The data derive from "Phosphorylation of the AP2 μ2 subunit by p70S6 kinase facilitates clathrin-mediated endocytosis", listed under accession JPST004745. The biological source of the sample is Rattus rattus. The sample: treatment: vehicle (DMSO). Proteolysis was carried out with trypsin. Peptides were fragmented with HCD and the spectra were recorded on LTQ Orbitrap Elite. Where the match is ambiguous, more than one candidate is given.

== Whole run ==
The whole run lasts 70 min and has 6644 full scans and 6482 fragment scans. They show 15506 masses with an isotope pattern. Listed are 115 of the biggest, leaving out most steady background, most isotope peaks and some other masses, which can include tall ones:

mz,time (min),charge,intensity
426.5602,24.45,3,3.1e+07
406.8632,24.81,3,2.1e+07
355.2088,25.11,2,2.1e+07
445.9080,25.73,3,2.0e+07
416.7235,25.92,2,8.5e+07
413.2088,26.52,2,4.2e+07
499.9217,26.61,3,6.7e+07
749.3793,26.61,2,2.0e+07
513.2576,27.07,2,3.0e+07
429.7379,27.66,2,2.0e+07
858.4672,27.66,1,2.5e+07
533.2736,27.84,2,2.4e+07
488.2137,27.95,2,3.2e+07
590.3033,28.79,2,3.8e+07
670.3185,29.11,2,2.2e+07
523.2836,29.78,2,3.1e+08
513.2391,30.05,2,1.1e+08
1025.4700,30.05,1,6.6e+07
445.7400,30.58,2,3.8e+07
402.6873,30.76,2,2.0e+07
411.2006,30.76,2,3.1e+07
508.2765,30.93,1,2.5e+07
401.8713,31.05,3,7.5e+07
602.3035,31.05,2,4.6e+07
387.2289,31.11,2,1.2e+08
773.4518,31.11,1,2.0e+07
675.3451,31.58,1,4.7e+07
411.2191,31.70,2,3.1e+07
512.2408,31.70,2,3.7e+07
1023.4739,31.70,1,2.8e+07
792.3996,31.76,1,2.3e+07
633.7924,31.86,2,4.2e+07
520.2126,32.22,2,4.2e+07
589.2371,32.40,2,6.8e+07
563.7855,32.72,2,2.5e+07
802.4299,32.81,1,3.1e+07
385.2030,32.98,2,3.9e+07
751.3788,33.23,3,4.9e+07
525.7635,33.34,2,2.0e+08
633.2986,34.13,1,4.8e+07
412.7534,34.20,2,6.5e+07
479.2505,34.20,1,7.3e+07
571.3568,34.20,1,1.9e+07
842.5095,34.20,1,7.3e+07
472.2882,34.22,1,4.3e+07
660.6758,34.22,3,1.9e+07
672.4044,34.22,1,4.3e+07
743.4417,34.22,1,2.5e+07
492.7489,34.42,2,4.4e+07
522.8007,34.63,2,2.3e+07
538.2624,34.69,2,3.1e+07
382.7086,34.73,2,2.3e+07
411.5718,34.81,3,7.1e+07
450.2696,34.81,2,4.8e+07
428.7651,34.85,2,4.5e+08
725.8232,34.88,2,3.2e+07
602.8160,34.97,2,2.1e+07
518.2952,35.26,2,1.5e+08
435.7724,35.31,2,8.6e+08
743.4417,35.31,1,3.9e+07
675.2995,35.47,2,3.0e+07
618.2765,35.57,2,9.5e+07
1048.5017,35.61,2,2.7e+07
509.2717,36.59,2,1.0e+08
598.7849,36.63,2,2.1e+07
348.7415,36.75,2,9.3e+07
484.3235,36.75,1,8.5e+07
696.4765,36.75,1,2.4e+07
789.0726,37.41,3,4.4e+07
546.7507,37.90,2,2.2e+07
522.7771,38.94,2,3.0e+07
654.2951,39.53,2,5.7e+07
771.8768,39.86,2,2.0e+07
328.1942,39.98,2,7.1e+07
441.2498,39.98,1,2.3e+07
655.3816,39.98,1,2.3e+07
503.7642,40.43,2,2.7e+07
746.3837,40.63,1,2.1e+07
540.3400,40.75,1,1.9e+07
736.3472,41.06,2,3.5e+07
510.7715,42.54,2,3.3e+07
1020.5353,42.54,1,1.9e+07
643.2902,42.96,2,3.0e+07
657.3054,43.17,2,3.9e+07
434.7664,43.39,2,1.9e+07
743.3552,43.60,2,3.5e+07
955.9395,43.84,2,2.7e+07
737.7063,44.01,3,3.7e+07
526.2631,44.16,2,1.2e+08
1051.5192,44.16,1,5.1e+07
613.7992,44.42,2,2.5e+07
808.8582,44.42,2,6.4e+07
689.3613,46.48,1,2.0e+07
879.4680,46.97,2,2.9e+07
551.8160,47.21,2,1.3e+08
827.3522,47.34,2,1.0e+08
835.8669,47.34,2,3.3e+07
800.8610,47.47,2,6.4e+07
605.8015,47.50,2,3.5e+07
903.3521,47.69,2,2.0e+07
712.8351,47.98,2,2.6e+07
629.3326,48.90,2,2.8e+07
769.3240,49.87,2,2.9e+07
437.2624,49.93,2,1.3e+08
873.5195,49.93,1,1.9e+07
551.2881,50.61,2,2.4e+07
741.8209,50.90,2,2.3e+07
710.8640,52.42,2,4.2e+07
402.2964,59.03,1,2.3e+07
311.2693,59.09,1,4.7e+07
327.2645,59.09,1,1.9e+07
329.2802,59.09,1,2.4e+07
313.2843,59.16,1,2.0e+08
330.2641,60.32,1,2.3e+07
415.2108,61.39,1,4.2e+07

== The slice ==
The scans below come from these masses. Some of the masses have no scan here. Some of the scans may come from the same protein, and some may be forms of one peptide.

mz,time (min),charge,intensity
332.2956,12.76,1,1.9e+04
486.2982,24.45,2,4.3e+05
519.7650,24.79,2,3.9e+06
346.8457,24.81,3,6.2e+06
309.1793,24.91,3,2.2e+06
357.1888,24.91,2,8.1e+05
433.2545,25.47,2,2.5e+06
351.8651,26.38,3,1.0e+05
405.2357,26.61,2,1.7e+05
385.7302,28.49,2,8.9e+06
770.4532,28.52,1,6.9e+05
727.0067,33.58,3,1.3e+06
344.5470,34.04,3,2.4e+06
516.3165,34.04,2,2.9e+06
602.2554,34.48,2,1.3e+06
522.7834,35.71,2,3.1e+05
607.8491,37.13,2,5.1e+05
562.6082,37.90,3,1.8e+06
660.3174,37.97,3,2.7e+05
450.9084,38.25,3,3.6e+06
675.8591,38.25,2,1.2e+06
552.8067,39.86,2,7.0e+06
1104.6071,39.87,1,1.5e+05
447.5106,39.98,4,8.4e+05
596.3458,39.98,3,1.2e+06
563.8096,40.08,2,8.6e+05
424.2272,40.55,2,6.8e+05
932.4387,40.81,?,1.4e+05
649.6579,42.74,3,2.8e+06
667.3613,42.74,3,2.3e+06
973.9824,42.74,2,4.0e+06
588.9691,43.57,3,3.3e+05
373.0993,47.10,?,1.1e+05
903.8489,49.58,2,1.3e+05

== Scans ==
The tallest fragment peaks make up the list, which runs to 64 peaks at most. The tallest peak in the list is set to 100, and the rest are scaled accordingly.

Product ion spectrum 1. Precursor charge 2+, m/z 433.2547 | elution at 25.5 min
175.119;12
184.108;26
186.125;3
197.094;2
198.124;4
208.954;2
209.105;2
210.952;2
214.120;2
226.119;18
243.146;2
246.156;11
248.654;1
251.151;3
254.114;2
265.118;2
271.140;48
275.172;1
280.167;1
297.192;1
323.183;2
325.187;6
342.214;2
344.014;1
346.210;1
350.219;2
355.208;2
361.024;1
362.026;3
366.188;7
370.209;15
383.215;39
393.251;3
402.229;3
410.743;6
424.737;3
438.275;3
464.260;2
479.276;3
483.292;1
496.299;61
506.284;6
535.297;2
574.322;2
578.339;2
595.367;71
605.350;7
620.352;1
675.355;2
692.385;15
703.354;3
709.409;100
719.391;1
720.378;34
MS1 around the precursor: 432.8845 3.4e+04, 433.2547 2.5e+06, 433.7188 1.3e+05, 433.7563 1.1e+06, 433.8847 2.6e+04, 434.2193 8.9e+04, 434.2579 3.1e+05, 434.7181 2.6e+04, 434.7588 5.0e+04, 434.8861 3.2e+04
Sequence: [Carbamidomethyl]-VNVIHAR
Confidence in the match: 80%
Protein: AP-2 complex subunit mu (Ap2m1, P84092, Rattus norvegicus), if the peptide is right
Fragment annotation:
175.119 y(1)
186.125 internal NV-CO
209.105 internal HA
214.120 internal NV
243.146 a(2)
246.156 y(2)
248.654 y(4)^2+
251.151 internal IH
254.114 b(2)-NH3
271.140 b(2)
342.214 a(3)
350.219 internal VIH
355.208 y(6)^2+
366.188 y(3)-NH3
370.209 b(3)
383.215 y(3)
424.737 prec-NH3^2+
464.260 internal NVIH
479.276 y(4)-NH3
483.292 b(4)
496.299 y(4)
578.339 y(5)-NH3
595.367 y(5)
620.352 b(5)
692.385 y(6)-NH3
709.409 y(6)

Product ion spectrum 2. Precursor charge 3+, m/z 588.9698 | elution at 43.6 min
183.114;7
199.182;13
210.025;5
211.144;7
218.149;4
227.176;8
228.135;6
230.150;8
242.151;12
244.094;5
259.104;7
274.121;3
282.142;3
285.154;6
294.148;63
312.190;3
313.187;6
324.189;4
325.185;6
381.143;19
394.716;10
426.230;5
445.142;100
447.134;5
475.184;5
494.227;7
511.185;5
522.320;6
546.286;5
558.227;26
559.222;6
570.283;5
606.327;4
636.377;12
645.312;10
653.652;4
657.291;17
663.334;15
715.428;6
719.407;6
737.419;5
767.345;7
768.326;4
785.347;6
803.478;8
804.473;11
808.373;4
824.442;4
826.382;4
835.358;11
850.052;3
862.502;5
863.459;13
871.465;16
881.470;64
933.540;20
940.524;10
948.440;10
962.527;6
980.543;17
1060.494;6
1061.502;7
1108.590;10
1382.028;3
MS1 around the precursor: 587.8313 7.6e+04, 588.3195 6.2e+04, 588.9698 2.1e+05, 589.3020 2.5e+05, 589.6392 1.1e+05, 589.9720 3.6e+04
Sequence: IPTPLNTSGVQVIC[Trioxidation]M[Oxidation]K
Confidence in the match: 70%
Protein: AP-2 complex subunit mu (Ap2m1, P84092, Rattus norvegicus), if the peptide is right
Fragment annotation:
211.144 b(2)
228.135 internal LN
230.150 y(2)-CH4SO
285.154 internal GVQ
294.148 y(2)
312.190 b(3)
325.185 internal PLN
381.143 y(3)-CH4SO
445.142 y(3)
494.227 y(4)-CH4SO
511.185 internal VIC[Trioxidation]M[Oxidation]
522.320 b(5)
558.227 y(4)
570.283 internal PLNTSG
636.377 b(6)
657.291 y(5)
719.407 b(7)-H2O
737.419 b(7)
768.326 y(6)-NH3
785.347 y(6)
824.442 b(8)
863.459 b(9)-H2O
881.470 b(9)
962.527 b(10)-H2O
980.543 b(10)
1108.590 b(11)

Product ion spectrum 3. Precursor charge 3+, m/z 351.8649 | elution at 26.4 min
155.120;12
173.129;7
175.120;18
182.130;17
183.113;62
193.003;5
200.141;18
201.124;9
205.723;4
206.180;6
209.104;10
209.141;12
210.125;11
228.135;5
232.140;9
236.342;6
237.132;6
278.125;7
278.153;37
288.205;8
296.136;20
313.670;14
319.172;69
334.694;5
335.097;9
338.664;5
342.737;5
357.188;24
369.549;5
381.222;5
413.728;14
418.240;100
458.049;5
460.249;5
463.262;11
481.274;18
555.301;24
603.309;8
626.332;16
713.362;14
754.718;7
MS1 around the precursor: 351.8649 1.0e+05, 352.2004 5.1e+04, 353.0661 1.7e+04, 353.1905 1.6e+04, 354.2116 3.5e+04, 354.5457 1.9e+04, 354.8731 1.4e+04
Sequence: QVLSAHVSGR
Confidence in the match: 99%
Protein: AP-2 complex subunit mu (Ap2m1, P84092, Rattus norvegicus)
Fragment annotation:
173.129 internal LS-CO
175.120 y(1)
183.113 internal LS-H2O
200.141 a(2)
201.124 internal LS
209.104 internal AH
209.141 internal HV-CO
210.125 b(2)-H2O
228.135 b(2)
232.140 y(2)
237.132 internal HV
278.125 internal SAH-H2O
278.153 y(5)^2+
296.136 internal SAH
313.670 y(6)^2+
319.172 y(3)
357.188 y(7)^2+
413.728 y(8)^2+
418.240 y(4)
463.262 y(9)^2+
481.274 b(5)-H2O
555.301 y(5)
626.332 y(6)
713.362 y(7)

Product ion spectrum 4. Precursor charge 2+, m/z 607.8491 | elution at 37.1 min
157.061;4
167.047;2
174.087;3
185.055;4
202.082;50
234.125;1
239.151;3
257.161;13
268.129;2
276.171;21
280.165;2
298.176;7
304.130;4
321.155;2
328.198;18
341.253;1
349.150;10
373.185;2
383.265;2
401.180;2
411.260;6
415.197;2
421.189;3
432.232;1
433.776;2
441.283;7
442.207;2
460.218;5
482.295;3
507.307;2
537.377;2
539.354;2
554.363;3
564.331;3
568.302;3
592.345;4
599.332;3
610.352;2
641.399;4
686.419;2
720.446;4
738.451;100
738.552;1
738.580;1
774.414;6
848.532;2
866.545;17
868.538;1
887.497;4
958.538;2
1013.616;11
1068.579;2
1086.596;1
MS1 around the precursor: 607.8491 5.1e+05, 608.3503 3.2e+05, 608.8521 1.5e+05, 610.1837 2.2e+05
Sequence: unknown

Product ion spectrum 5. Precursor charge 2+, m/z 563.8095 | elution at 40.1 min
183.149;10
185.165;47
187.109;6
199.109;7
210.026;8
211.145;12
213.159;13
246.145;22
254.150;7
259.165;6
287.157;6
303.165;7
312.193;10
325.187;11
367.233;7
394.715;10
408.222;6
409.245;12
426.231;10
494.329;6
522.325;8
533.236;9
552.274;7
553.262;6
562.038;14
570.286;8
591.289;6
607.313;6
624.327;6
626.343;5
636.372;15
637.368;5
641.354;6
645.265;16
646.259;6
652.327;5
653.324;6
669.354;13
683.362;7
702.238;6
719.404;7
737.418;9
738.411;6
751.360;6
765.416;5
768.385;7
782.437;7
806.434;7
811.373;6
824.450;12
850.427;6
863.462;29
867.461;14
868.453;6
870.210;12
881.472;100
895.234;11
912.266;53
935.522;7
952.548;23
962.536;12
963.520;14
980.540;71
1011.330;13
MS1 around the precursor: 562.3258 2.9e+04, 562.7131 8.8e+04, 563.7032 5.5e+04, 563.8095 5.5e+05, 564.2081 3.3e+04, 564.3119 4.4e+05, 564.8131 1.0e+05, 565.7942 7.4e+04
Sequence: IPTPLNTSGVQ
Confidence in the match: 95%
Protein: AP-2 complex subunit mu (Ap2m1, P84092, Rattus norvegicus)
Fragment annotation:
183.149 a(2)
199.109 internal PT
211.145 b(2)
246.145 y(2)
303.165 y(3)
312.193 b(3)
325.187 internal PLN
409.245 b(4)
426.231 internal TPLN
522.325 b(5)
570.286 internal PLNTSG
636.372 b(6)
719.404 b(7)-H2O
737.418 b(7)
806.434 b(8)-H2O
824.450 b(8)
863.462 b(9)-H2O
881.472 b(9)
952.548 a(10)
962.536 b(10)-H2O
963.520 b(10)-NH3
980.540 b(10)

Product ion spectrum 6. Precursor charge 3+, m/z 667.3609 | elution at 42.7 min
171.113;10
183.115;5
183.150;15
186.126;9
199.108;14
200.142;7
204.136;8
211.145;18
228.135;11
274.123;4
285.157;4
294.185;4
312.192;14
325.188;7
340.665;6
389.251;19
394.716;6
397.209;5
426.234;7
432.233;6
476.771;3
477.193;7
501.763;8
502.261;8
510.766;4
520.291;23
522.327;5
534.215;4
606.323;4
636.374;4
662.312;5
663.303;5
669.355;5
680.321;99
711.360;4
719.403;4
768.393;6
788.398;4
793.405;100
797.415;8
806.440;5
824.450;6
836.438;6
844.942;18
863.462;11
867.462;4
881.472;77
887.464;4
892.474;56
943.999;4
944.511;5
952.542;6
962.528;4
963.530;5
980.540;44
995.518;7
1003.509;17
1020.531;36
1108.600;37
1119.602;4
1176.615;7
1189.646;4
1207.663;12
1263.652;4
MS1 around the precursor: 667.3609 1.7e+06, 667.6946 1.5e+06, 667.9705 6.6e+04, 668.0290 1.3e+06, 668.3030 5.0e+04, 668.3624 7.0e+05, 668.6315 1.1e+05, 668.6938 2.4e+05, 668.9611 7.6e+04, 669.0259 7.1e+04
Compared with scan 5, the neutral mass is about 873.46 Da heavier. Shared peaks include scan 5's b(2), b(3), b(5), b(6), b(8), b(9) and b(10). Shifted by that mass: that scan's y(2) to 1119.602 (y(9) here), y(3) to 1176.615 (y(10) here).
Sequence: IPTPLNTSGVQVIC[Carbamidomethyl]MK[Carbamidomethyl]GK
Confidence in the match: 65%
Other possibilities: IPTPLNTSGVQVIC[Carbamidomethyl]MKGK[Carbamidomethyl] (5%)
Protein: AP-2 complex subunit mu (Ap2m1, P84092, Rattus norvegicus), if the peptide is right
Fragment annotation (best match):
171.113 internal PT-CO
183.150 a(2)
199.108 internal PT
204.136 y(2)
211.145 b(2)
228.135 internal LN
274.123 internal IC[Carbamidomethyl]
285.157 internal GVQ
294.185 b(3)-H2O
312.192 b(3)
325.188 internal PLN
340.665 y(5)^2+
389.251 y(3)
397.209 y(6)^2+
426.234 internal TPLN
477.193 internal C[Carbamidomethyl]MK[Carbamidomethyl]
502.261 y(8)-NH3^2+
510.766 y(8)^2+
520.291 y(4)
522.327 b(5)
534.215 internal C[Carbamidomethyl]MK[Carbamidomethyl]G
636.374 b(6)
680.321 y(5)
719.403 b(7)-H2O
793.405 y(6)
806.440 b(8)-H2O
824.450 b(8)
836.438 y(15)-NH3^2+
844.942 y(15)^2+
863.462 b(9)-H2O
881.472 b(9)
892.474 y(7)
943.999 y(17)^2+
952.542 a(10)
962.528 b(10)-H2O
980.540 b(10)
1003.509 y(8)-NH3
1020.531 y(8)
1108.600 b(11)
1119.602 y(9)
1176.615 y(10)
1189.646 b(12)-H2O
1207.663 b(12)
1263.652 y(11)

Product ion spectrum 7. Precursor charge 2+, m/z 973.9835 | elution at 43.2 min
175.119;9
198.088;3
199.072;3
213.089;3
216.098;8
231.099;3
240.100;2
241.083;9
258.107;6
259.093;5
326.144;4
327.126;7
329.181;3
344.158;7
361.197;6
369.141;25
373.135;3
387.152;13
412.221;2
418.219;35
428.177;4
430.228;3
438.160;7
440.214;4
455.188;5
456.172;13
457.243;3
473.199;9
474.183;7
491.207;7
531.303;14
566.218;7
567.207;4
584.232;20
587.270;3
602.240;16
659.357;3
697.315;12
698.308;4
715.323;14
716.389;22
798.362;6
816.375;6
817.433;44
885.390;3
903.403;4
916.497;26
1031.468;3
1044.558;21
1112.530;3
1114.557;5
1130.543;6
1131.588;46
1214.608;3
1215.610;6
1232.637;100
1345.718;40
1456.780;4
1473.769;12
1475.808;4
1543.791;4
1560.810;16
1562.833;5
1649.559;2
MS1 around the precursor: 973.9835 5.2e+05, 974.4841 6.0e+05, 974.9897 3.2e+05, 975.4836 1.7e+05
Sequence: EEQSQITSQVTGQIGWR
Confidence in the match: 99%
Protein: AP-2 complex subunit mu (Ap2m1, P84092, Rattus norvegicus)
Fragment annotation:
175.119 y(1)
198.088 internal QS-H2O
216.098 internal QS
231.099 a(2)
240.100 internal EQ-H2O
241.083 b(2)-H2O
258.107 internal EQ
259.093 b(2)
326.144 internal QSQ-H2O
329.181 internal SQI
344.158 internal QSQ
361.197 y(2)
369.141 b(3)-H2O
387.152 b(3)
418.219 y(3)
430.228 internal SQIT
456.172 b(4)-H2O
457.243 internal QSQI
473.199 internal EQSQ
474.183 b(4)
531.303 y(4)
584.232 b(5)-H2O
602.240 b(5)
659.357 y(5)
697.315 b(6)-H2O
698.308 b(6)-NH3
715.323 b(6)
716.389 y(6)
798.362 b(7)-H2O
816.375 b(7)
817.433 y(7)
885.390 b(8)-H2O
903.403 b(8)
916.497 y(8)
1031.468 b(9)
1044.558 y(9)
1112.530 b(10)-H2O
1114.557 y(10)-NH3
1130.543 b(10)
1131.588 y(10)
1215.610 y(11)-NH3
1232.637 y(11)
1345.718 y(12)
1473.769 y(13)
1543.791 y(14)-NH3
1560.810 y(14)

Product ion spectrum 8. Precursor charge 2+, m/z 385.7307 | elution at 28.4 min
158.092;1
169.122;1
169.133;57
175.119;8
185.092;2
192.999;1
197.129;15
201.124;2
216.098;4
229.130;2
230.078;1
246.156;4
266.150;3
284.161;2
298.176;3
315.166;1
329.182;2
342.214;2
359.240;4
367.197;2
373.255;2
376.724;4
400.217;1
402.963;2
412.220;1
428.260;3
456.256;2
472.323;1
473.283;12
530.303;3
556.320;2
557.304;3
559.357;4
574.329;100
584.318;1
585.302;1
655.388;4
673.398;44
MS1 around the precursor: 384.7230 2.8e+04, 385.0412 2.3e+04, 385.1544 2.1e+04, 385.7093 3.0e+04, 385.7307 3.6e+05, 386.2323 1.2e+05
Sequence: PVTNIAR
Confidence in the match: 99%
Protein: AP-2 complex subunit mu (Ap2m1, P84092, Rattus norvegicus)
Fragment annotation:
158.092 y(1)-NH3
169.133 a(2)
175.119 y(1)
197.129 b(2)
201.124 internal VT
216.098 internal TN
229.130 y(2)-NH3
246.156 y(2)
298.176 b(3)
315.166 internal VTN
329.182 internal TNI
342.214 y(3)-NH3
359.240 y(3)
376.724 prec-H2O^2+
400.217 internal TNIA
412.220 b(4)
456.256 y(4)-NH3
473.283 y(4)
556.320 y(5)-H2O
557.304 y(5)-NH3
574.329 y(5)
655.388 y(6)-H2O
673.398 y(6)

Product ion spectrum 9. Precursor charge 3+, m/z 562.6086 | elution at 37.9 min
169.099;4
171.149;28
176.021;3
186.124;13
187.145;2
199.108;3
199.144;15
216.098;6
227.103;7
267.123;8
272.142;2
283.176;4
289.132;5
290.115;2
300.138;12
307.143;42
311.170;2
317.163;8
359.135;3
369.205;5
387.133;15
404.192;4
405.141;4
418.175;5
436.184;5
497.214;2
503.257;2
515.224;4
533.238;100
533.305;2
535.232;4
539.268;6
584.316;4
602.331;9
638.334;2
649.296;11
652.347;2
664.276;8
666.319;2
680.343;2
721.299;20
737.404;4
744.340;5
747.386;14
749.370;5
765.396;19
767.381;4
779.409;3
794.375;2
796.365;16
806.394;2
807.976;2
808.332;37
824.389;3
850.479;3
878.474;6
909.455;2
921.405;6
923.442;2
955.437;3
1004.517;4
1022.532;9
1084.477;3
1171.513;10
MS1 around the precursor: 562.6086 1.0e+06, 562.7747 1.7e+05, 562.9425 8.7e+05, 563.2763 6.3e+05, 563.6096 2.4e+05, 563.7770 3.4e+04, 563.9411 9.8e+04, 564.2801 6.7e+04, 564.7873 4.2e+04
Sequence: VVMK[Carbamidomethyl]SYLSGMPEC[Carbamidomethyl]K
Confidence in the match: 65%
Other possibilities: VVM[Carbamidomethyl]KSYLSGMPEC[Carbamidomethyl]K (10%)
Protein: AP-2 complex subunit mu (Ap2m1, P84092, Rattus norvegicus), if the peptide is right
Fragment annotation (best match):
171.149 a(2)
199.108 internal PE-CO
199.144 b(2)
227.103 internal PE
267.123 y(4)^2+
289.132 y(2)-H2O
290.115 y(2)-NH3
307.143 y(2)
317.163 internal MK[Carbamidomethyl]
387.133 internal PEC[Carbamidomethyl]
418.175 y(3)-H2O
436.184 y(3)
503.257 b(9)-NH3^2+
515.224 y(4)-H2O
533.238 y(4)
584.316 b(5)-H2O
602.331 b(5)
664.276 y(5)
721.299 y(6)
737.404 a(6)
744.340 y(12)^2+
747.386 b(6)-H2O
765.396 b(6)
808.332 y(7)
850.479 a(7)
878.474 b(7)
921.405 y(8)
1004.517 b(9)-H2O
1022.532 b(9)
1084.477 y(9)
1171.513 y(10)

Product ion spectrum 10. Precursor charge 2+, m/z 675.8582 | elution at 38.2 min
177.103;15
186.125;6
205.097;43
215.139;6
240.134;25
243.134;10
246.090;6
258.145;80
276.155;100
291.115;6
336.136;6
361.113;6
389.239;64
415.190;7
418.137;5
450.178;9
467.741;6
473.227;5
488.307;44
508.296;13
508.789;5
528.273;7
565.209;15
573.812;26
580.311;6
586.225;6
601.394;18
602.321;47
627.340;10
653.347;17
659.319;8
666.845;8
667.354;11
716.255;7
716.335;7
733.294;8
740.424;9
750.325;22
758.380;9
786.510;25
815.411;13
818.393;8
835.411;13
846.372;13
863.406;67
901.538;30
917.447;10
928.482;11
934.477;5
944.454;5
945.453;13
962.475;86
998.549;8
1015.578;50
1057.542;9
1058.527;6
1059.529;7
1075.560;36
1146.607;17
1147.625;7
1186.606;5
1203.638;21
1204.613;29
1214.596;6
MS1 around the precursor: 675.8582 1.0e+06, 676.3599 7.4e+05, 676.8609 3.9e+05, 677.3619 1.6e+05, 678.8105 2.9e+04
Sequence: FGMNDK[Carbamidomethyl]IVIEK
Confidence in the match: 90%
Protein: AP-2 complex subunit mu (Ap2m1, P84092, Rattus norvegicus)
Fragment annotation:
177.103 a(2)
205.097 b(2)
215.139 internal IE-CO
243.134 internal IE
246.090 internal MN
258.145 y(2)-H2O
276.155 y(2)
336.136 b(3)
389.239 y(3)
418.137 internal GMND
450.178 b(4)
473.227 b(8)-NH3^2+
488.307 y(4)
508.296 y(8)^2+
565.209 b(5)
573.812 y(9)^2+
601.394 y(5)
602.321 y(10)^2+
666.845 prec-H2O^2+
733.294 b(6)-NH3
750.325 b(6)
786.510 y(6)
835.411 a(7)
846.372 b(7)-NH3
863.406 b(7)
901.538 y(7)
934.477 a(8)
944.454 b(8)-H2O
945.453 b(8)-NH3
962.475 b(8)
998.549 y(8)-NH3
1015.578 y(8)
1057.542 b(9)-H2O
1058.527 b(9)-NH3
1059.529 b(9)-NH3 iso1
1075.560 b(9)
1146.607 y(9)
1186.606 b(10)-H2O
1203.638 y(10)
1204.613 b(10)

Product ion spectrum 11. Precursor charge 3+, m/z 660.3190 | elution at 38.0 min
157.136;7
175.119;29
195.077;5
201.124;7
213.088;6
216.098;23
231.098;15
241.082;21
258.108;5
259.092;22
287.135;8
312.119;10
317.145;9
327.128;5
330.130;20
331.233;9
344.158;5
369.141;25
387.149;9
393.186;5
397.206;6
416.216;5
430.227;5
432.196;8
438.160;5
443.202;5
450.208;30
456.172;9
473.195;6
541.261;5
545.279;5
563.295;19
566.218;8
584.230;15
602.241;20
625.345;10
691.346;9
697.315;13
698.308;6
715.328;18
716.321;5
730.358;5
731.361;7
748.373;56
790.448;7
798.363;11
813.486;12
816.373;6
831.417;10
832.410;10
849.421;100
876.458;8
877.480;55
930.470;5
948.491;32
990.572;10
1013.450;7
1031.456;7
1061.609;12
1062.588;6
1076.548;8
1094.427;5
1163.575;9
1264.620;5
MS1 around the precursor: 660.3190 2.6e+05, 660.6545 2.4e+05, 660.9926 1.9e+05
Against scan 7, the neutral mass is about 31.98 Da heavier. Recurring here: scan 7's b(2), b(3), b(5), b(6), b(7), b(9) and y(1). Shifted by that mass: that scan's y(2) to 393.186, y(3) to 450.208, y(4) to 563.295, y(5) to 691.346, y(6) to 748.373.
Sequence: EEQSQITSQVTGQIGW[Dioxidation]R
Confidence in the match: 90%
Protein: AP-2 complex subunit mu (Ap2m1, P84092, Rattus norvegicus)
Fragment annotation:
175.119 y(1)
201.124 internal VT
216.098 internal QS
231.098 a(2)
241.082 b(2)-H2O
258.108 internal EQ
259.092 b(2)
287.135 internal TGQ
317.145 internal TSQ
344.158 internal QSQ
369.141 b(3)-H2O
387.149 b(3)
393.186 y(2)
416.216 y(7)-H2O^2+
430.227 internal SQIT
432.196 y(3)-H2O
450.208 y(3)
456.172 b(4)-H2O
473.195 internal EQSQ
545.279 y(4)-H2O
563.295 y(4)
584.230 b(5)-H2O
602.241 b(5)
691.346 y(5)
697.315 b(6)-H2O
698.308 b(6)-NH3
715.328 b(6)
748.373 y(6)
798.363 b(7)-H2O
816.373 b(7)
831.417 y(7)-H2O
849.421 y(7)
930.470 y(8)-H2O
948.491 y(8)
1013.450 b(9)-H2O
1031.456 b(9)
1076.548 y(9)
1163.575 y(10)
1264.620 y(11)

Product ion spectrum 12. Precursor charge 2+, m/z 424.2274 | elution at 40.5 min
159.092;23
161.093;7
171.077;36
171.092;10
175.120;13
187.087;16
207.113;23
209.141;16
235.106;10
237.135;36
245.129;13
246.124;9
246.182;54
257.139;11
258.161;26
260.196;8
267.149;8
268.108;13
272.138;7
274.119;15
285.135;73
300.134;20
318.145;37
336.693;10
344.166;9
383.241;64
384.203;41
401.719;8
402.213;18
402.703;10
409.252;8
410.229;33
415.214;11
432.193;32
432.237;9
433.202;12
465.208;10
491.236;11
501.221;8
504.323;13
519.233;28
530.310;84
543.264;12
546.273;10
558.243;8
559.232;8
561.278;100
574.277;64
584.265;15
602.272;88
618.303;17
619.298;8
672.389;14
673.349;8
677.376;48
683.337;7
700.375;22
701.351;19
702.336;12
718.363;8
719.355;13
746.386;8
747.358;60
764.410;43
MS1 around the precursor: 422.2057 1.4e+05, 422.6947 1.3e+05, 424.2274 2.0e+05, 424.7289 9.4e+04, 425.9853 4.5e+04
Sequence: T[Dehydrated]SFFHVK
Confidence in the match: 90%
Protein: AP-2 complex subunit mu (Ap2m1, P84092, Rattus norvegicus)
Fragment annotation:
171.077 b(2)
246.182 y(2)
300.134 b(3)-H2O
318.145 b(3)
383.241 y(3)
384.203 internal FHV
519.233 internal SFFH
530.310 y(4)
574.277 a(5)
584.265 b(5)-H2O
602.272 b(5)
677.376 y(5)
683.337 b(6)-H2O
764.410 y(6)

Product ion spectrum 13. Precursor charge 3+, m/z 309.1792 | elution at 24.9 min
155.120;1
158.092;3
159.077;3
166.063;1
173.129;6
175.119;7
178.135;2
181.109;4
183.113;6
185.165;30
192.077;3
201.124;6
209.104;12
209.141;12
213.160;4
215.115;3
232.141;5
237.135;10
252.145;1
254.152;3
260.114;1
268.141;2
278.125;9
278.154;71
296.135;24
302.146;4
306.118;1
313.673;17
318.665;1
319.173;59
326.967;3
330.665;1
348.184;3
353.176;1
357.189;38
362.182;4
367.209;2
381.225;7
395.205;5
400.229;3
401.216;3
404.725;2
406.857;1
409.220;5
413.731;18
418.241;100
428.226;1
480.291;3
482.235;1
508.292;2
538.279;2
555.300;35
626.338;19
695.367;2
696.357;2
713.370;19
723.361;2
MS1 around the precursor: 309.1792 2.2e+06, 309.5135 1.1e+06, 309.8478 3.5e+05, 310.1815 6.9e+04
Relative to scan 3, this peptide measures about 128.06 Da lighter. The peaks in common include that scan's y(4), y(5), y(5)^2+, y(6), y(6)^2+, y(7), y(7)^2+ and y(8)^2+.
Sequence: VLSAHVSGR
Confidence in the match: 99%
Protein: AP-2 complex subunit mu (Ap2m1, P84092, Rattus norvegicus)
Fragment annotation:
158.092 y(1)-NH3
159.077 internal SA
173.129 internal LS-CO
175.119 y(1)
181.109 internal AH-CO
183.113 internal LS-H2O
185.165 a(2)
201.124 internal LS
209.104 internal AH
209.141 internal HV-CO
213.160 b(2)
215.115 y(2)-NH3
232.141 y(2)
237.135 internal HV
278.125 internal SAH-H2O
278.154 y(5)^2+
296.135 internal SAH
302.146 y(3)-NH3
313.673 y(6)^2+
319.173 y(3)
348.184 y(7)-H2O^2+
357.189 y(7)^2+
395.205 internal SAHV
400.229 y(4)-H2O
401.216 y(4)-NH3
404.725 y(8)-H2O^2+
409.220 internal LSAH
413.731 y(8)^2+
418.241 y(4)
480.291 a(5)
508.292 b(5)
538.279 y(5)-NH3
555.300 y(5)
626.338 y(6)
713.370 y(7)

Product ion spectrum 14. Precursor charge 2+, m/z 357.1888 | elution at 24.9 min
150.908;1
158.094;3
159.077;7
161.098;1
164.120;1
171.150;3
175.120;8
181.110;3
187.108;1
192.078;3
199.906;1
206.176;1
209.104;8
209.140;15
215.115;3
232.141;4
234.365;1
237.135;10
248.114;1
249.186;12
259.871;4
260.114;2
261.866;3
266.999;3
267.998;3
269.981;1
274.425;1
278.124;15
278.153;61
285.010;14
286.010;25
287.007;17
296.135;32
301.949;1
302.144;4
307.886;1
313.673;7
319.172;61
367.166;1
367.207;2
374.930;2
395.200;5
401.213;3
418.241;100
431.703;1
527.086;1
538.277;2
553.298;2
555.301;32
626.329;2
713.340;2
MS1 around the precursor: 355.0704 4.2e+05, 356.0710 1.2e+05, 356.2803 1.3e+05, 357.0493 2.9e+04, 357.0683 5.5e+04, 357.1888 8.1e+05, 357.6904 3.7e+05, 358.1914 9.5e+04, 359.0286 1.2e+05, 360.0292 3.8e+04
Against scan 13, this peptide measures about 212.15 Da lighter. The two peak together, so the shorter may have broken off the longer in the ion source. Shared peaks include that scan's y(1), y(2), y(3), y(4), y(5), y(5)^2+, y(6) and y(6)^2+. Moved by the same mass: that scan's b(5) to 296.135 (b(3) here).
Sequence: SAHVSGR
Confidence in the match: 99%
Protein: AP-2 complex subunit mu (Ap2m1, P84092, Rattus norvegicus)
Fragment annotation:
158.094 y(1)-NH3
159.077 b(2)
175.120 y(1)
181.110 internal AH-CO
187.108 internal VS
209.104 internal AH
209.140 internal HV-CO
215.115 y(2)-NH3
232.141 y(2)
237.135 internal HV
278.124 b(3)-H2O
278.153 y(5)^2+
296.135 b(3)
302.144 y(3)-NH3
313.673 y(6)^2+
319.172 y(3)
367.207 a(4)
395.200 b(4)
401.213 y(4)-NH3
418.241 y(4)
538.277 y(5)-NH3
555.301 y(5)
626.329 y(6)

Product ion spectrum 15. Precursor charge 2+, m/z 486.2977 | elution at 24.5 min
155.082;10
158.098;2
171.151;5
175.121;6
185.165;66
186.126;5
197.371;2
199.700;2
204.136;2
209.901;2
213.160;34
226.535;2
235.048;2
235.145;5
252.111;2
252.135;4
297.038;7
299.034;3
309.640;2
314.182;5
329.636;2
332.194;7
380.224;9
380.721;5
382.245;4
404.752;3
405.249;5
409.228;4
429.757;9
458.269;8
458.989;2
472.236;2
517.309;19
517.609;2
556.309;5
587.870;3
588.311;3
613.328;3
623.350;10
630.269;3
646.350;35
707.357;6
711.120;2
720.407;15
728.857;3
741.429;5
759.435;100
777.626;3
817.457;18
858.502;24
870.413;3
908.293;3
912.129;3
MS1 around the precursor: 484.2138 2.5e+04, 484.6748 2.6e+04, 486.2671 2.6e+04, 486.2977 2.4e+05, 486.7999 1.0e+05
Sequence: IVIEK[Carbamidomethyl]QGK
Confidence in the match: 75%
Protein: AP-2 complex subunit mu (Ap2m1, P84092, Rattus norvegicus), if the peptide is right
Fragment annotation:
185.165 a(2)
186.126 y(2)-H2O
204.136 y(2)
213.160 b(2)
314.182 y(3)-H2O
332.194 y(3)
380.224 y(6)^2+
429.757 y(7)^2+
517.309 y(4)
556.309 internal IEK[Carbamidomethyl]Q
646.350 y(5)
741.429 y(6)-H2O
759.435 y(6)
858.502 y(7)

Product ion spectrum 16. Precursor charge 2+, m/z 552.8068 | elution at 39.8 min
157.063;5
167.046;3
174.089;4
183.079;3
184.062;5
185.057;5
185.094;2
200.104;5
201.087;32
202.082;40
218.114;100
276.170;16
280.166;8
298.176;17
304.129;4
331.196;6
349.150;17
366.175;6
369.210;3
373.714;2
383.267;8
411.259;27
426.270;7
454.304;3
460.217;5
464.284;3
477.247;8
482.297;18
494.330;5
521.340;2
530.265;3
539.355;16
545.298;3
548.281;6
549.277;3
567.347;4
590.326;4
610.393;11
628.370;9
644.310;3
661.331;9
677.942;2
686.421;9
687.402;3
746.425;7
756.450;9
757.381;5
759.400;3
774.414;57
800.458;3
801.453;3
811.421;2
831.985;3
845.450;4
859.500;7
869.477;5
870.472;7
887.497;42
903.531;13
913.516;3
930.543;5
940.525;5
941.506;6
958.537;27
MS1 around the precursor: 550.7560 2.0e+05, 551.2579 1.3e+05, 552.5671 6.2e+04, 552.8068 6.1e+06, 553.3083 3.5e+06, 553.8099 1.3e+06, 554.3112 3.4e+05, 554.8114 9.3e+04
Sequence: SNFKPSLLAQ
Confidence in the match: 99%
Protein: AP-2 complex subunit mu (Ap2m1, P84092, Rattus norvegicus)
Fragment annotation:
174.089 a(2)
185.057 b(2)-NH3
185.094 internal PS
200.104 y(2)-H2O
201.087 y(2)-NH3
202.082 b(2)
218.114 y(2)
276.170 internal FK
280.166 internal PSL-H2O
298.176 internal PSL
331.196 y(3)
349.150 b(3)
411.259 internal PSLL
426.270 y(4)-H2O
460.217 b(4)-NH3
477.247 b(4)
482.297 internal PSLLA
628.370 y(6)
644.310 b(6)-NH3
661.331 b(6)
746.425 a(7)
757.381 b(7)-NH3
774.414 b(7)
859.500 a(8)
870.472 b(8)-NH3
887.497 b(8)
903.531 y(8)
930.543 a(9)
940.525 b(9)-H2O
941.506 b(9)-NH3
958.537 b(9)

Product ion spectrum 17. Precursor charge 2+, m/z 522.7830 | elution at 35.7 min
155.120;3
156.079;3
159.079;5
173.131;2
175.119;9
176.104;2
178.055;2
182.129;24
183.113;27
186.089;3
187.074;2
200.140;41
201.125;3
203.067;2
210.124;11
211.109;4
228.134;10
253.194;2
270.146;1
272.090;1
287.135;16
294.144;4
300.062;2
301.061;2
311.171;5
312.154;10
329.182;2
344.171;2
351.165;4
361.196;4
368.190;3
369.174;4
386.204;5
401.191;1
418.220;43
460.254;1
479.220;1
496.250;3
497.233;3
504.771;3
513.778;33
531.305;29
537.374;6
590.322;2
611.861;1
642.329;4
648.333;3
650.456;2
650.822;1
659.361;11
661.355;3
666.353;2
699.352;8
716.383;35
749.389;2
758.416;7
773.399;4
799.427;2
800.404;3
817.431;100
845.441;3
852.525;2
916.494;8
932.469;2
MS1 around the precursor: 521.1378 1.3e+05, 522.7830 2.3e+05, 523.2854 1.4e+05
Relative to scan 7, the neutral mass is about 902.40 Da lighter. Recurring here: that scan's y(1), y(2), y(3), y(4), y(5), y(6), y(7) and y(8).
Sequence: QVTGQIGWR
Confidence in the match: 99%
Protein: AP-2 complex subunit mu (Ap2m1, P84092, Rattus norvegicus)
Fragment annotation:
175.119 y(1)
183.113 internal VT-H2O
186.089 internal GQ
200.140 a(2)
201.125 internal VT
210.124 b(2)-H2O
211.109 b(2)-NH3
228.134 b(2)
287.135 internal TGQ
311.171 b(3)-H2O
312.154 b(3)-NH3
329.182 b(3)
344.171 y(2)-NH3
361.196 y(2)
368.190 b(4)-H2O
369.174 b(4)-NH3
386.204 b(4)
401.191 y(3)-NH3
418.220 y(3)
496.250 b(5)-H2O
497.233 b(5)-NH3
513.778 prec-H2O^2+
531.305 y(4)
642.329 y(5)-NH3
659.361 y(5)
666.353 b(7)-H2O
699.352 y(6)-NH3
716.383 y(6)
799.427 y(7)-H2O
800.404 y(7)-NH3
817.431 y(7)
916.494 y(8)

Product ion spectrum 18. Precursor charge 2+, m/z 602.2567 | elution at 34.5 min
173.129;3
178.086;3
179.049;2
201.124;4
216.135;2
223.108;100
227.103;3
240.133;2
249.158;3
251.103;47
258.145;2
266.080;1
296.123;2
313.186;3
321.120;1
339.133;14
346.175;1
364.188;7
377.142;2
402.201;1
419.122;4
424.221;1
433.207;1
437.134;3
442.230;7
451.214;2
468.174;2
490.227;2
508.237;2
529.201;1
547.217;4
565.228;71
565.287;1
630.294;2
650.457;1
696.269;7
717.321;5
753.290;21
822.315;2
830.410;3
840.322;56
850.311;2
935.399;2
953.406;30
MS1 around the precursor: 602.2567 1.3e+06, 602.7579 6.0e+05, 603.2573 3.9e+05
Sequence: SYLSGM[Oxidation]P[Oxidation]EC[Carbamidomethyl]K
Confidence in the match: 40%
Protein: AP-2 complex subunit mu (Ap2m1, P84092, Rattus norvegicus), if the peptide is right
Fragment annotation:
173.129 internal LS-CO
201.124 internal LS
223.108 a(2)
240.133 internal LSG-H2O
251.103 b(2)
258.145 internal LSG
346.175 b(3)-H2O
364.188 b(3)
433.207 b(4)-H2O
451.214 b(4)
490.227 b(5)-H2O
508.237 b(5)
696.269 y(5)
753.290 y(6)
822.315 y(7)-H2O
840.322 y(7)
935.399 y(8)-H2O
953.406 y(8)

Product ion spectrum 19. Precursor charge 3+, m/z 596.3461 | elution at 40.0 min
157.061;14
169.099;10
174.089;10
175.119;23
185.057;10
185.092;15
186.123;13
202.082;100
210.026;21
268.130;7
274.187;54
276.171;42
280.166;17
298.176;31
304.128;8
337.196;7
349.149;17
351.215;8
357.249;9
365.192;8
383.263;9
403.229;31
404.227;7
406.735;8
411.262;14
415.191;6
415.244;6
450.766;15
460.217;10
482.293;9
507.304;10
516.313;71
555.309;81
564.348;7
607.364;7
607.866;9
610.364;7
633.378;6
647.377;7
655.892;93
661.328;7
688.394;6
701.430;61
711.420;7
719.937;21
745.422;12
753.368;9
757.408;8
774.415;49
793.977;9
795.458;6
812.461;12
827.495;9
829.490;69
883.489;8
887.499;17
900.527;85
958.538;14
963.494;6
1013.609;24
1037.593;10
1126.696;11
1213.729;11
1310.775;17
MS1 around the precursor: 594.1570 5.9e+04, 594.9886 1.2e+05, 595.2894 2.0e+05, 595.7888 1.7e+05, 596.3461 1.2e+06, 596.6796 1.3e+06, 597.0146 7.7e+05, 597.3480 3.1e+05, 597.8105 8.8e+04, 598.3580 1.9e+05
Compared with scan 16, the neutral mass is about 682.42 Da heavier. Shared peaks include scan 16's b(2), b(3), b(6), b(7), b(8) and b(9). Moved by the same mass: that scan's y(2) to 900.527 (y(7) here), y(3) to 1013.609 (y(8) here), y(6) to 1310.775 (y(11) here).
Sequence: SNFKPSLLAQK[Carbamidomethyl]IEVR
Confidence in the match: 90%
Protein: AP-2 complex subunit mu (Ap2m1, P84092, Rattus norvegicus)
Fragment annotation:
174.089 a(2)
175.119 y(1)
185.057 b(2)-NH3
185.092 internal PS
202.082 b(2)
274.187 y(2)
276.171 internal FK
280.166 internal PSL-H2O
298.176 internal PSL
349.149 b(3)
351.215 y(5)^2+
403.229 y(3)
406.735 y(6)-NH3^2+
411.262 internal PSLL
415.244 y(6)^2+
450.766 y(7)^2+
460.217 b(4)-NH3
507.304 y(8)^2+
516.313 y(4)
607.364 y(10)^2+
607.866 y(10)^2+ iso1
647.377 y(11)-NH3^2+
655.892 y(11)^2+
661.328 b(6)
701.430 y(5)
711.420 y(12)-NH3^2+
719.937 y(12)^2+
774.415 b(7)
812.461 y(6)-NH3
829.490 y(6)
883.489 y(7)-NH3
887.499 b(8)
900.527 y(7)
958.538 b(9)
1013.609 y(8)
1126.696 y(9)
1213.729 y(10)
1310.775 y(11)

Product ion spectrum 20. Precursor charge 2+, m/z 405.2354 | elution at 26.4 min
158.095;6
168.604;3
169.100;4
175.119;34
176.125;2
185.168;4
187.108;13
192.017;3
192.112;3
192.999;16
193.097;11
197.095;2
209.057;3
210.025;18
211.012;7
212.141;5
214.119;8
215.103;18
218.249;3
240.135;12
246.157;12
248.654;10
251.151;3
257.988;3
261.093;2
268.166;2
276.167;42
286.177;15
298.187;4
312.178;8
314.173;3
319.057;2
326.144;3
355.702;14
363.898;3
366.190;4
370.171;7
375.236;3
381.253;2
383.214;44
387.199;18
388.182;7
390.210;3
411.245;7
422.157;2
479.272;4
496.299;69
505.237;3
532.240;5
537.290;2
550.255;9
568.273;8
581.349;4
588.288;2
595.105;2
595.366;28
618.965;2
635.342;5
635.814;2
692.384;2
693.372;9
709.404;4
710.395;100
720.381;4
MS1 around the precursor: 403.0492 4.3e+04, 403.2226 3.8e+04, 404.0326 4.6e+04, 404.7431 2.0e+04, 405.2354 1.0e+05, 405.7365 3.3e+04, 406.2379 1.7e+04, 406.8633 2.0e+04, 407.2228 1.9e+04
Sequence: VN[Deamidated]VIHAR
Confidence in the match: 99%
Protein: AP-2 complex subunit mu (Ap2m1, P84092, Rattus norvegicus)
Fragment annotation:
158.095 y(1)-NH3
175.119 y(1)
187.108 a(2)
197.095 b(2)-H2O
215.103 b(2)
246.157 y(2)
248.654 y(4)^2+
251.151 internal IH
286.177 a(3)
298.187 y(5)^2+
314.173 b(3)
355.702 y(6)^2+
366.190 y(3)-NH3
383.214 y(3)
479.272 y(4)-NH3
496.299 y(4)
595.366 y(5)
693.372 y(6)-NH3
710.395 y(6)

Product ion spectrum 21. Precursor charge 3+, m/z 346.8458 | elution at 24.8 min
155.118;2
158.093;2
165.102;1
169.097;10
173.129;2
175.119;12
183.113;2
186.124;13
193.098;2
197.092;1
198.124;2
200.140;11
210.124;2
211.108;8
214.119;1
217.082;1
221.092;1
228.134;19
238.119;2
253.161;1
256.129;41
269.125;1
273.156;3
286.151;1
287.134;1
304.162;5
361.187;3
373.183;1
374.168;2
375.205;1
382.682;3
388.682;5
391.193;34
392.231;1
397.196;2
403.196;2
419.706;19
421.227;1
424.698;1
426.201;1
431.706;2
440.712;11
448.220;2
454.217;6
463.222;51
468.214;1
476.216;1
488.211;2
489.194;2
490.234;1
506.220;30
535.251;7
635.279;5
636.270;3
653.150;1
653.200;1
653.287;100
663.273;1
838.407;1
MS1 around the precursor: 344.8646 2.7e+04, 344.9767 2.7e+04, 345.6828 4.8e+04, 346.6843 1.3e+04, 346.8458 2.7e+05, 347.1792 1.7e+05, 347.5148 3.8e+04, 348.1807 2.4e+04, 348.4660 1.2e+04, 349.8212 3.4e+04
Sequence: LSK[Carbamidomethyl]FDSER
Confidence in the match: 90%
Protein: AP-2 complex subunit mu (Ap2m1, P84092, Rattus norvegicus)
Fragment annotation:
158.093 y(1)-NH3
173.129 a(2)
175.119 y(1)
183.113 b(2)-H2O
217.082 internal SE
273.156 internal SK[Carbamidomethyl]
286.151 y(2)-H2O
287.134 y(2)-NH3
304.162 y(2)
373.183 y(3)-H2O
374.168 y(3)-NH3
391.193 y(3)
419.706 y(6)^2+
448.220 internal K[Carbamidomethyl]FD
454.217 y(7)-H2O^2+
463.222 y(7)^2+
488.211 y(4)-H2O
489.194 y(4)-NH3
506.220 y(4)
535.251 internal SK[Carbamidomethyl]FD
635.279 y(5)-H2O
653.287 y(5)
838.407 y(6)

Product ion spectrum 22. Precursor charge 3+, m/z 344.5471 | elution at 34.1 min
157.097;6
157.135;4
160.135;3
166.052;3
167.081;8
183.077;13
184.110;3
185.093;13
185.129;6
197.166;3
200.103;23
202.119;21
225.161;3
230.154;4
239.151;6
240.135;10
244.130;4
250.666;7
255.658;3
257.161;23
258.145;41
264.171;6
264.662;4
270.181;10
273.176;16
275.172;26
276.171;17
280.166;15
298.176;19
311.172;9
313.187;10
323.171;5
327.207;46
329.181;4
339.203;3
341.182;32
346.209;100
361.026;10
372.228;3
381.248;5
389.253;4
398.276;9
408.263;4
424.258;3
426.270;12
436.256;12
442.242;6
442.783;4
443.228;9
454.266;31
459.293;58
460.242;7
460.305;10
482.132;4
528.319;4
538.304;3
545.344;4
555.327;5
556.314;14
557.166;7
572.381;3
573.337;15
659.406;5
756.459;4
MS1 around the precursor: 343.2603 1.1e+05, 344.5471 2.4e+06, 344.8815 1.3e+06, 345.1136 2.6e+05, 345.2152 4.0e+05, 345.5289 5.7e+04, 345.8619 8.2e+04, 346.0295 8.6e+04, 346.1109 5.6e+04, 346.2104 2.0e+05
Sequence: FKPSLLAQK
Confidence in the match: 99%
Protein: AP-2 complex subunit mu (Ap2m1, P84092, Rattus norvegicus)
Fragment annotation:
157.097 internal PS-CO
157.135 internal LA-CO
167.081 internal PS-H2O
185.093 internal PS
185.129 internal LA
200.103 internal AQ
230.154 y(4)^2+
257.161 y(2)-H2O
258.145 y(2)-NH3
275.172 y(2)
276.171 b(2)
280.166 internal PSL-H2O
298.176 internal PSL
313.187 internal KPS
329.181 y(3)-NH3
346.209 y(3)
426.270 internal KPSL
442.242 b(4)-H2O
442.783 y(8)^2+
443.228 b(4)-NH3
459.293 y(4)
545.344 a(5)
555.327 b(5)-H2O
556.314 b(5)-NH3
572.381 y(5)
573.337 b(5)
659.406 y(6)
756.459 y(7)

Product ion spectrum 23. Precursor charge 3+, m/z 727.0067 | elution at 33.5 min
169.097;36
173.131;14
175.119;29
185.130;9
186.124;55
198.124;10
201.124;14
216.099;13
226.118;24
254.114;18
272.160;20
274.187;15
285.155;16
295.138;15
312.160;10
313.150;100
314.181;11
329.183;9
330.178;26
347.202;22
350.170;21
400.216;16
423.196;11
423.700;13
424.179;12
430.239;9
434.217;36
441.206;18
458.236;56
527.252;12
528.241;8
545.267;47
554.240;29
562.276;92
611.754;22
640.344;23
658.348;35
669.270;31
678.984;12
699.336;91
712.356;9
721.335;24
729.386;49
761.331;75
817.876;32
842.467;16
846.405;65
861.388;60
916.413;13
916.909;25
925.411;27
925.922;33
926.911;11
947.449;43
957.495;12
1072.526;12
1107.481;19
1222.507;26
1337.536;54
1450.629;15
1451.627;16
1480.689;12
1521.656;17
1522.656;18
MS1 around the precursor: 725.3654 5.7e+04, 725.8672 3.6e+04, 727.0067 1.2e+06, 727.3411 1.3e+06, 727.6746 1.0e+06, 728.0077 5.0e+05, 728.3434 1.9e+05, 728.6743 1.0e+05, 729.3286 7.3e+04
Sequence: [Carbamidomethyl]-SGKQSIAIDDC[Carbamidomethyl]TFHQC[Carbamidomethyl]VR
Confidence in the match: 60%
Other possibilities: SGK[Carbamidomethyl]QSIAIDDC[Carbamidomethyl]TFHQC[Carbamidomethyl]VR (15%)
Protein: AP-2 complex subunit mu (Ap2m1, P84092, Rattus norvegicus), if the peptide is right
Fragment annotation (best match):
175.119 y(1)
185.130 internal IA
186.124 internal GK
201.124 internal SI
216.099 internal QS
272.160 internal SIA
274.187 y(2)
313.150 b(3)-NH3
314.181 internal GKQ
329.183 internal QSI
330.178 b(3)
350.170 y(5)^2+
400.216 internal QSIA
423.700 y(6)^2+
430.239 a(4)
434.217 y(3)
441.206 b(4)-NH3
458.236 b(4)
527.252 b(5)-H2O
528.241 b(5)-NH3
545.267 b(5)
554.240 y(8)^2+
562.276 y(4)
611.754 y(9)^2+
640.344 b(6)-H2O
658.348 b(6)
669.270 y(10)^2+
678.984 y(17)^3+
699.336 y(5)
712.356 b(7)-NH3
721.335 prec-NH3^3+
729.386 b(7)
761.331 y(12)^2+
817.876 y(13)^2+
842.467 b(8)
846.405 y(6)
861.388 y(14)^2+
916.413 y(15)-H2O^2+
916.909 y(15)-NH3^2+
925.411 y(15)^2+
947.449 y(7)
957.495 b(9)
1072.526 b(10)
1107.481 y(8)
1222.507 y(9)
1337.536 y(10)
1450.629 y(11)
1451.627 y(11) iso1
1480.689 b(13)
1521.656 y(12)
1522.656 y(12) iso1

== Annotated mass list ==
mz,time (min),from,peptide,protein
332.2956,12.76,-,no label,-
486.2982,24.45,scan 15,IVIEK[Carbamidomethyl]QGK (uncertain),"Ap2m1, if the peptide is right"
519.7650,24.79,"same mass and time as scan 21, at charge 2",LSK[Carbamidomethyl]FDSER,Ap2m1
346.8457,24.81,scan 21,LSK[Carbamidomethyl]FDSER,Ap2m1
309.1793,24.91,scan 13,VLSAHVSGR,Ap2m1
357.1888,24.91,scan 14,SAHVSGR,Ap2m1
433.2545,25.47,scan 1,[Carbamidomethyl]-VNVIHAR (uncertain),"Ap2m1, if the peptide is right"
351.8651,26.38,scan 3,QVLSAHVSGR,Ap2m1
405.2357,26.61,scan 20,VN[Deamidated]VIHAR,Ap2m1
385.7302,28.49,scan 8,PVTNIAR,Ap2m1
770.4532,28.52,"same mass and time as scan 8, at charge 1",PVTNIAR,Ap2m1
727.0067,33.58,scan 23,[Carbamidomethyl]-SGKQSIAIDDC[Carbamidomethyl]TFHQC[Carbamidomethyl]VR (uncertain),"Ap2m1, if the peptide is right"
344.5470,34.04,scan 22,FKPSLLAQK,Ap2m1
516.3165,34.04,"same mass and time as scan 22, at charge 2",FKPSLLAQK,Ap2m1
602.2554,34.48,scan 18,SYLSGM[Oxidation]P[Oxidation]EC[Carbamidomethyl]K (only a guess),"Ap2m1, if the peptide is right"
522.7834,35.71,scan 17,QVTGQIGWR,Ap2m1
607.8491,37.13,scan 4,no label,-
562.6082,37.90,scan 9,VVMK[Carbamidomethyl]SYLSGMPEC[Carbamidomethyl]K (uncertain),"Ap2m1, if the peptide is right"
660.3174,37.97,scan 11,EEQSQITSQVTGQIGW[Dioxidation]R,Ap2m1
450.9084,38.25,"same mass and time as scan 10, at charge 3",FGMNDK[Carbamidomethyl]IVIEK,Ap2m1
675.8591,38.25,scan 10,FGMNDK[Carbamidomethyl]IVIEK,Ap2m1
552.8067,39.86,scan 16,SNFKPSLLAQ,Ap2m1
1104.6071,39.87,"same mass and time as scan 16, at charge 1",SNFKPSLLAQ,Ap2m1
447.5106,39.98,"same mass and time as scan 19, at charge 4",SNFKPSLLAQK[Carbamidomethyl]IEVR,Ap2m1
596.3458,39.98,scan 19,SNFKPSLLAQK[Carbamidomethyl]IEVR,Ap2m1
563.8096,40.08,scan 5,IPTPLNTSGVQ,Ap2m1
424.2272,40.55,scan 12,T[Dehydrated]SFFHVK,Ap2m1
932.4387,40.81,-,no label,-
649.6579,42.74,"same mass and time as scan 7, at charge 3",EEQSQITSQVTGQIGWR,Ap2m1
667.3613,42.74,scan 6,IPTPLNTSGVQVIC[Carbamidomethyl]MK[Carbamidomethyl]GK (uncertain),"Ap2m1, if the peptide is right"
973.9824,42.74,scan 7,EEQSQITSQVTGQIGWR,Ap2m1
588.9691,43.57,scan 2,IPTPLNTSGVQVIC[Trioxidation]M[Oxidation]K (uncertain),"Ap2m1, if the peptide is right"
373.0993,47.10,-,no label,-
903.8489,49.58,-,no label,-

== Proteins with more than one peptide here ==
- Scans 3, 5, 7, 8, 10, 11, 12, 13, 14, 16, 17, 19, 20, 21 and 22: 14 peptides of AP-2 complex subunit mu (Ap2m1, P84092, Rattus norvegicus). These scans cover residues 34-40, 46-59, 146-162, 190-199, 214-224, 254-261 and 309-334 of its 435 residues. Scans 1, 2, 6, 9, 15, 18 and 23 may belong here too.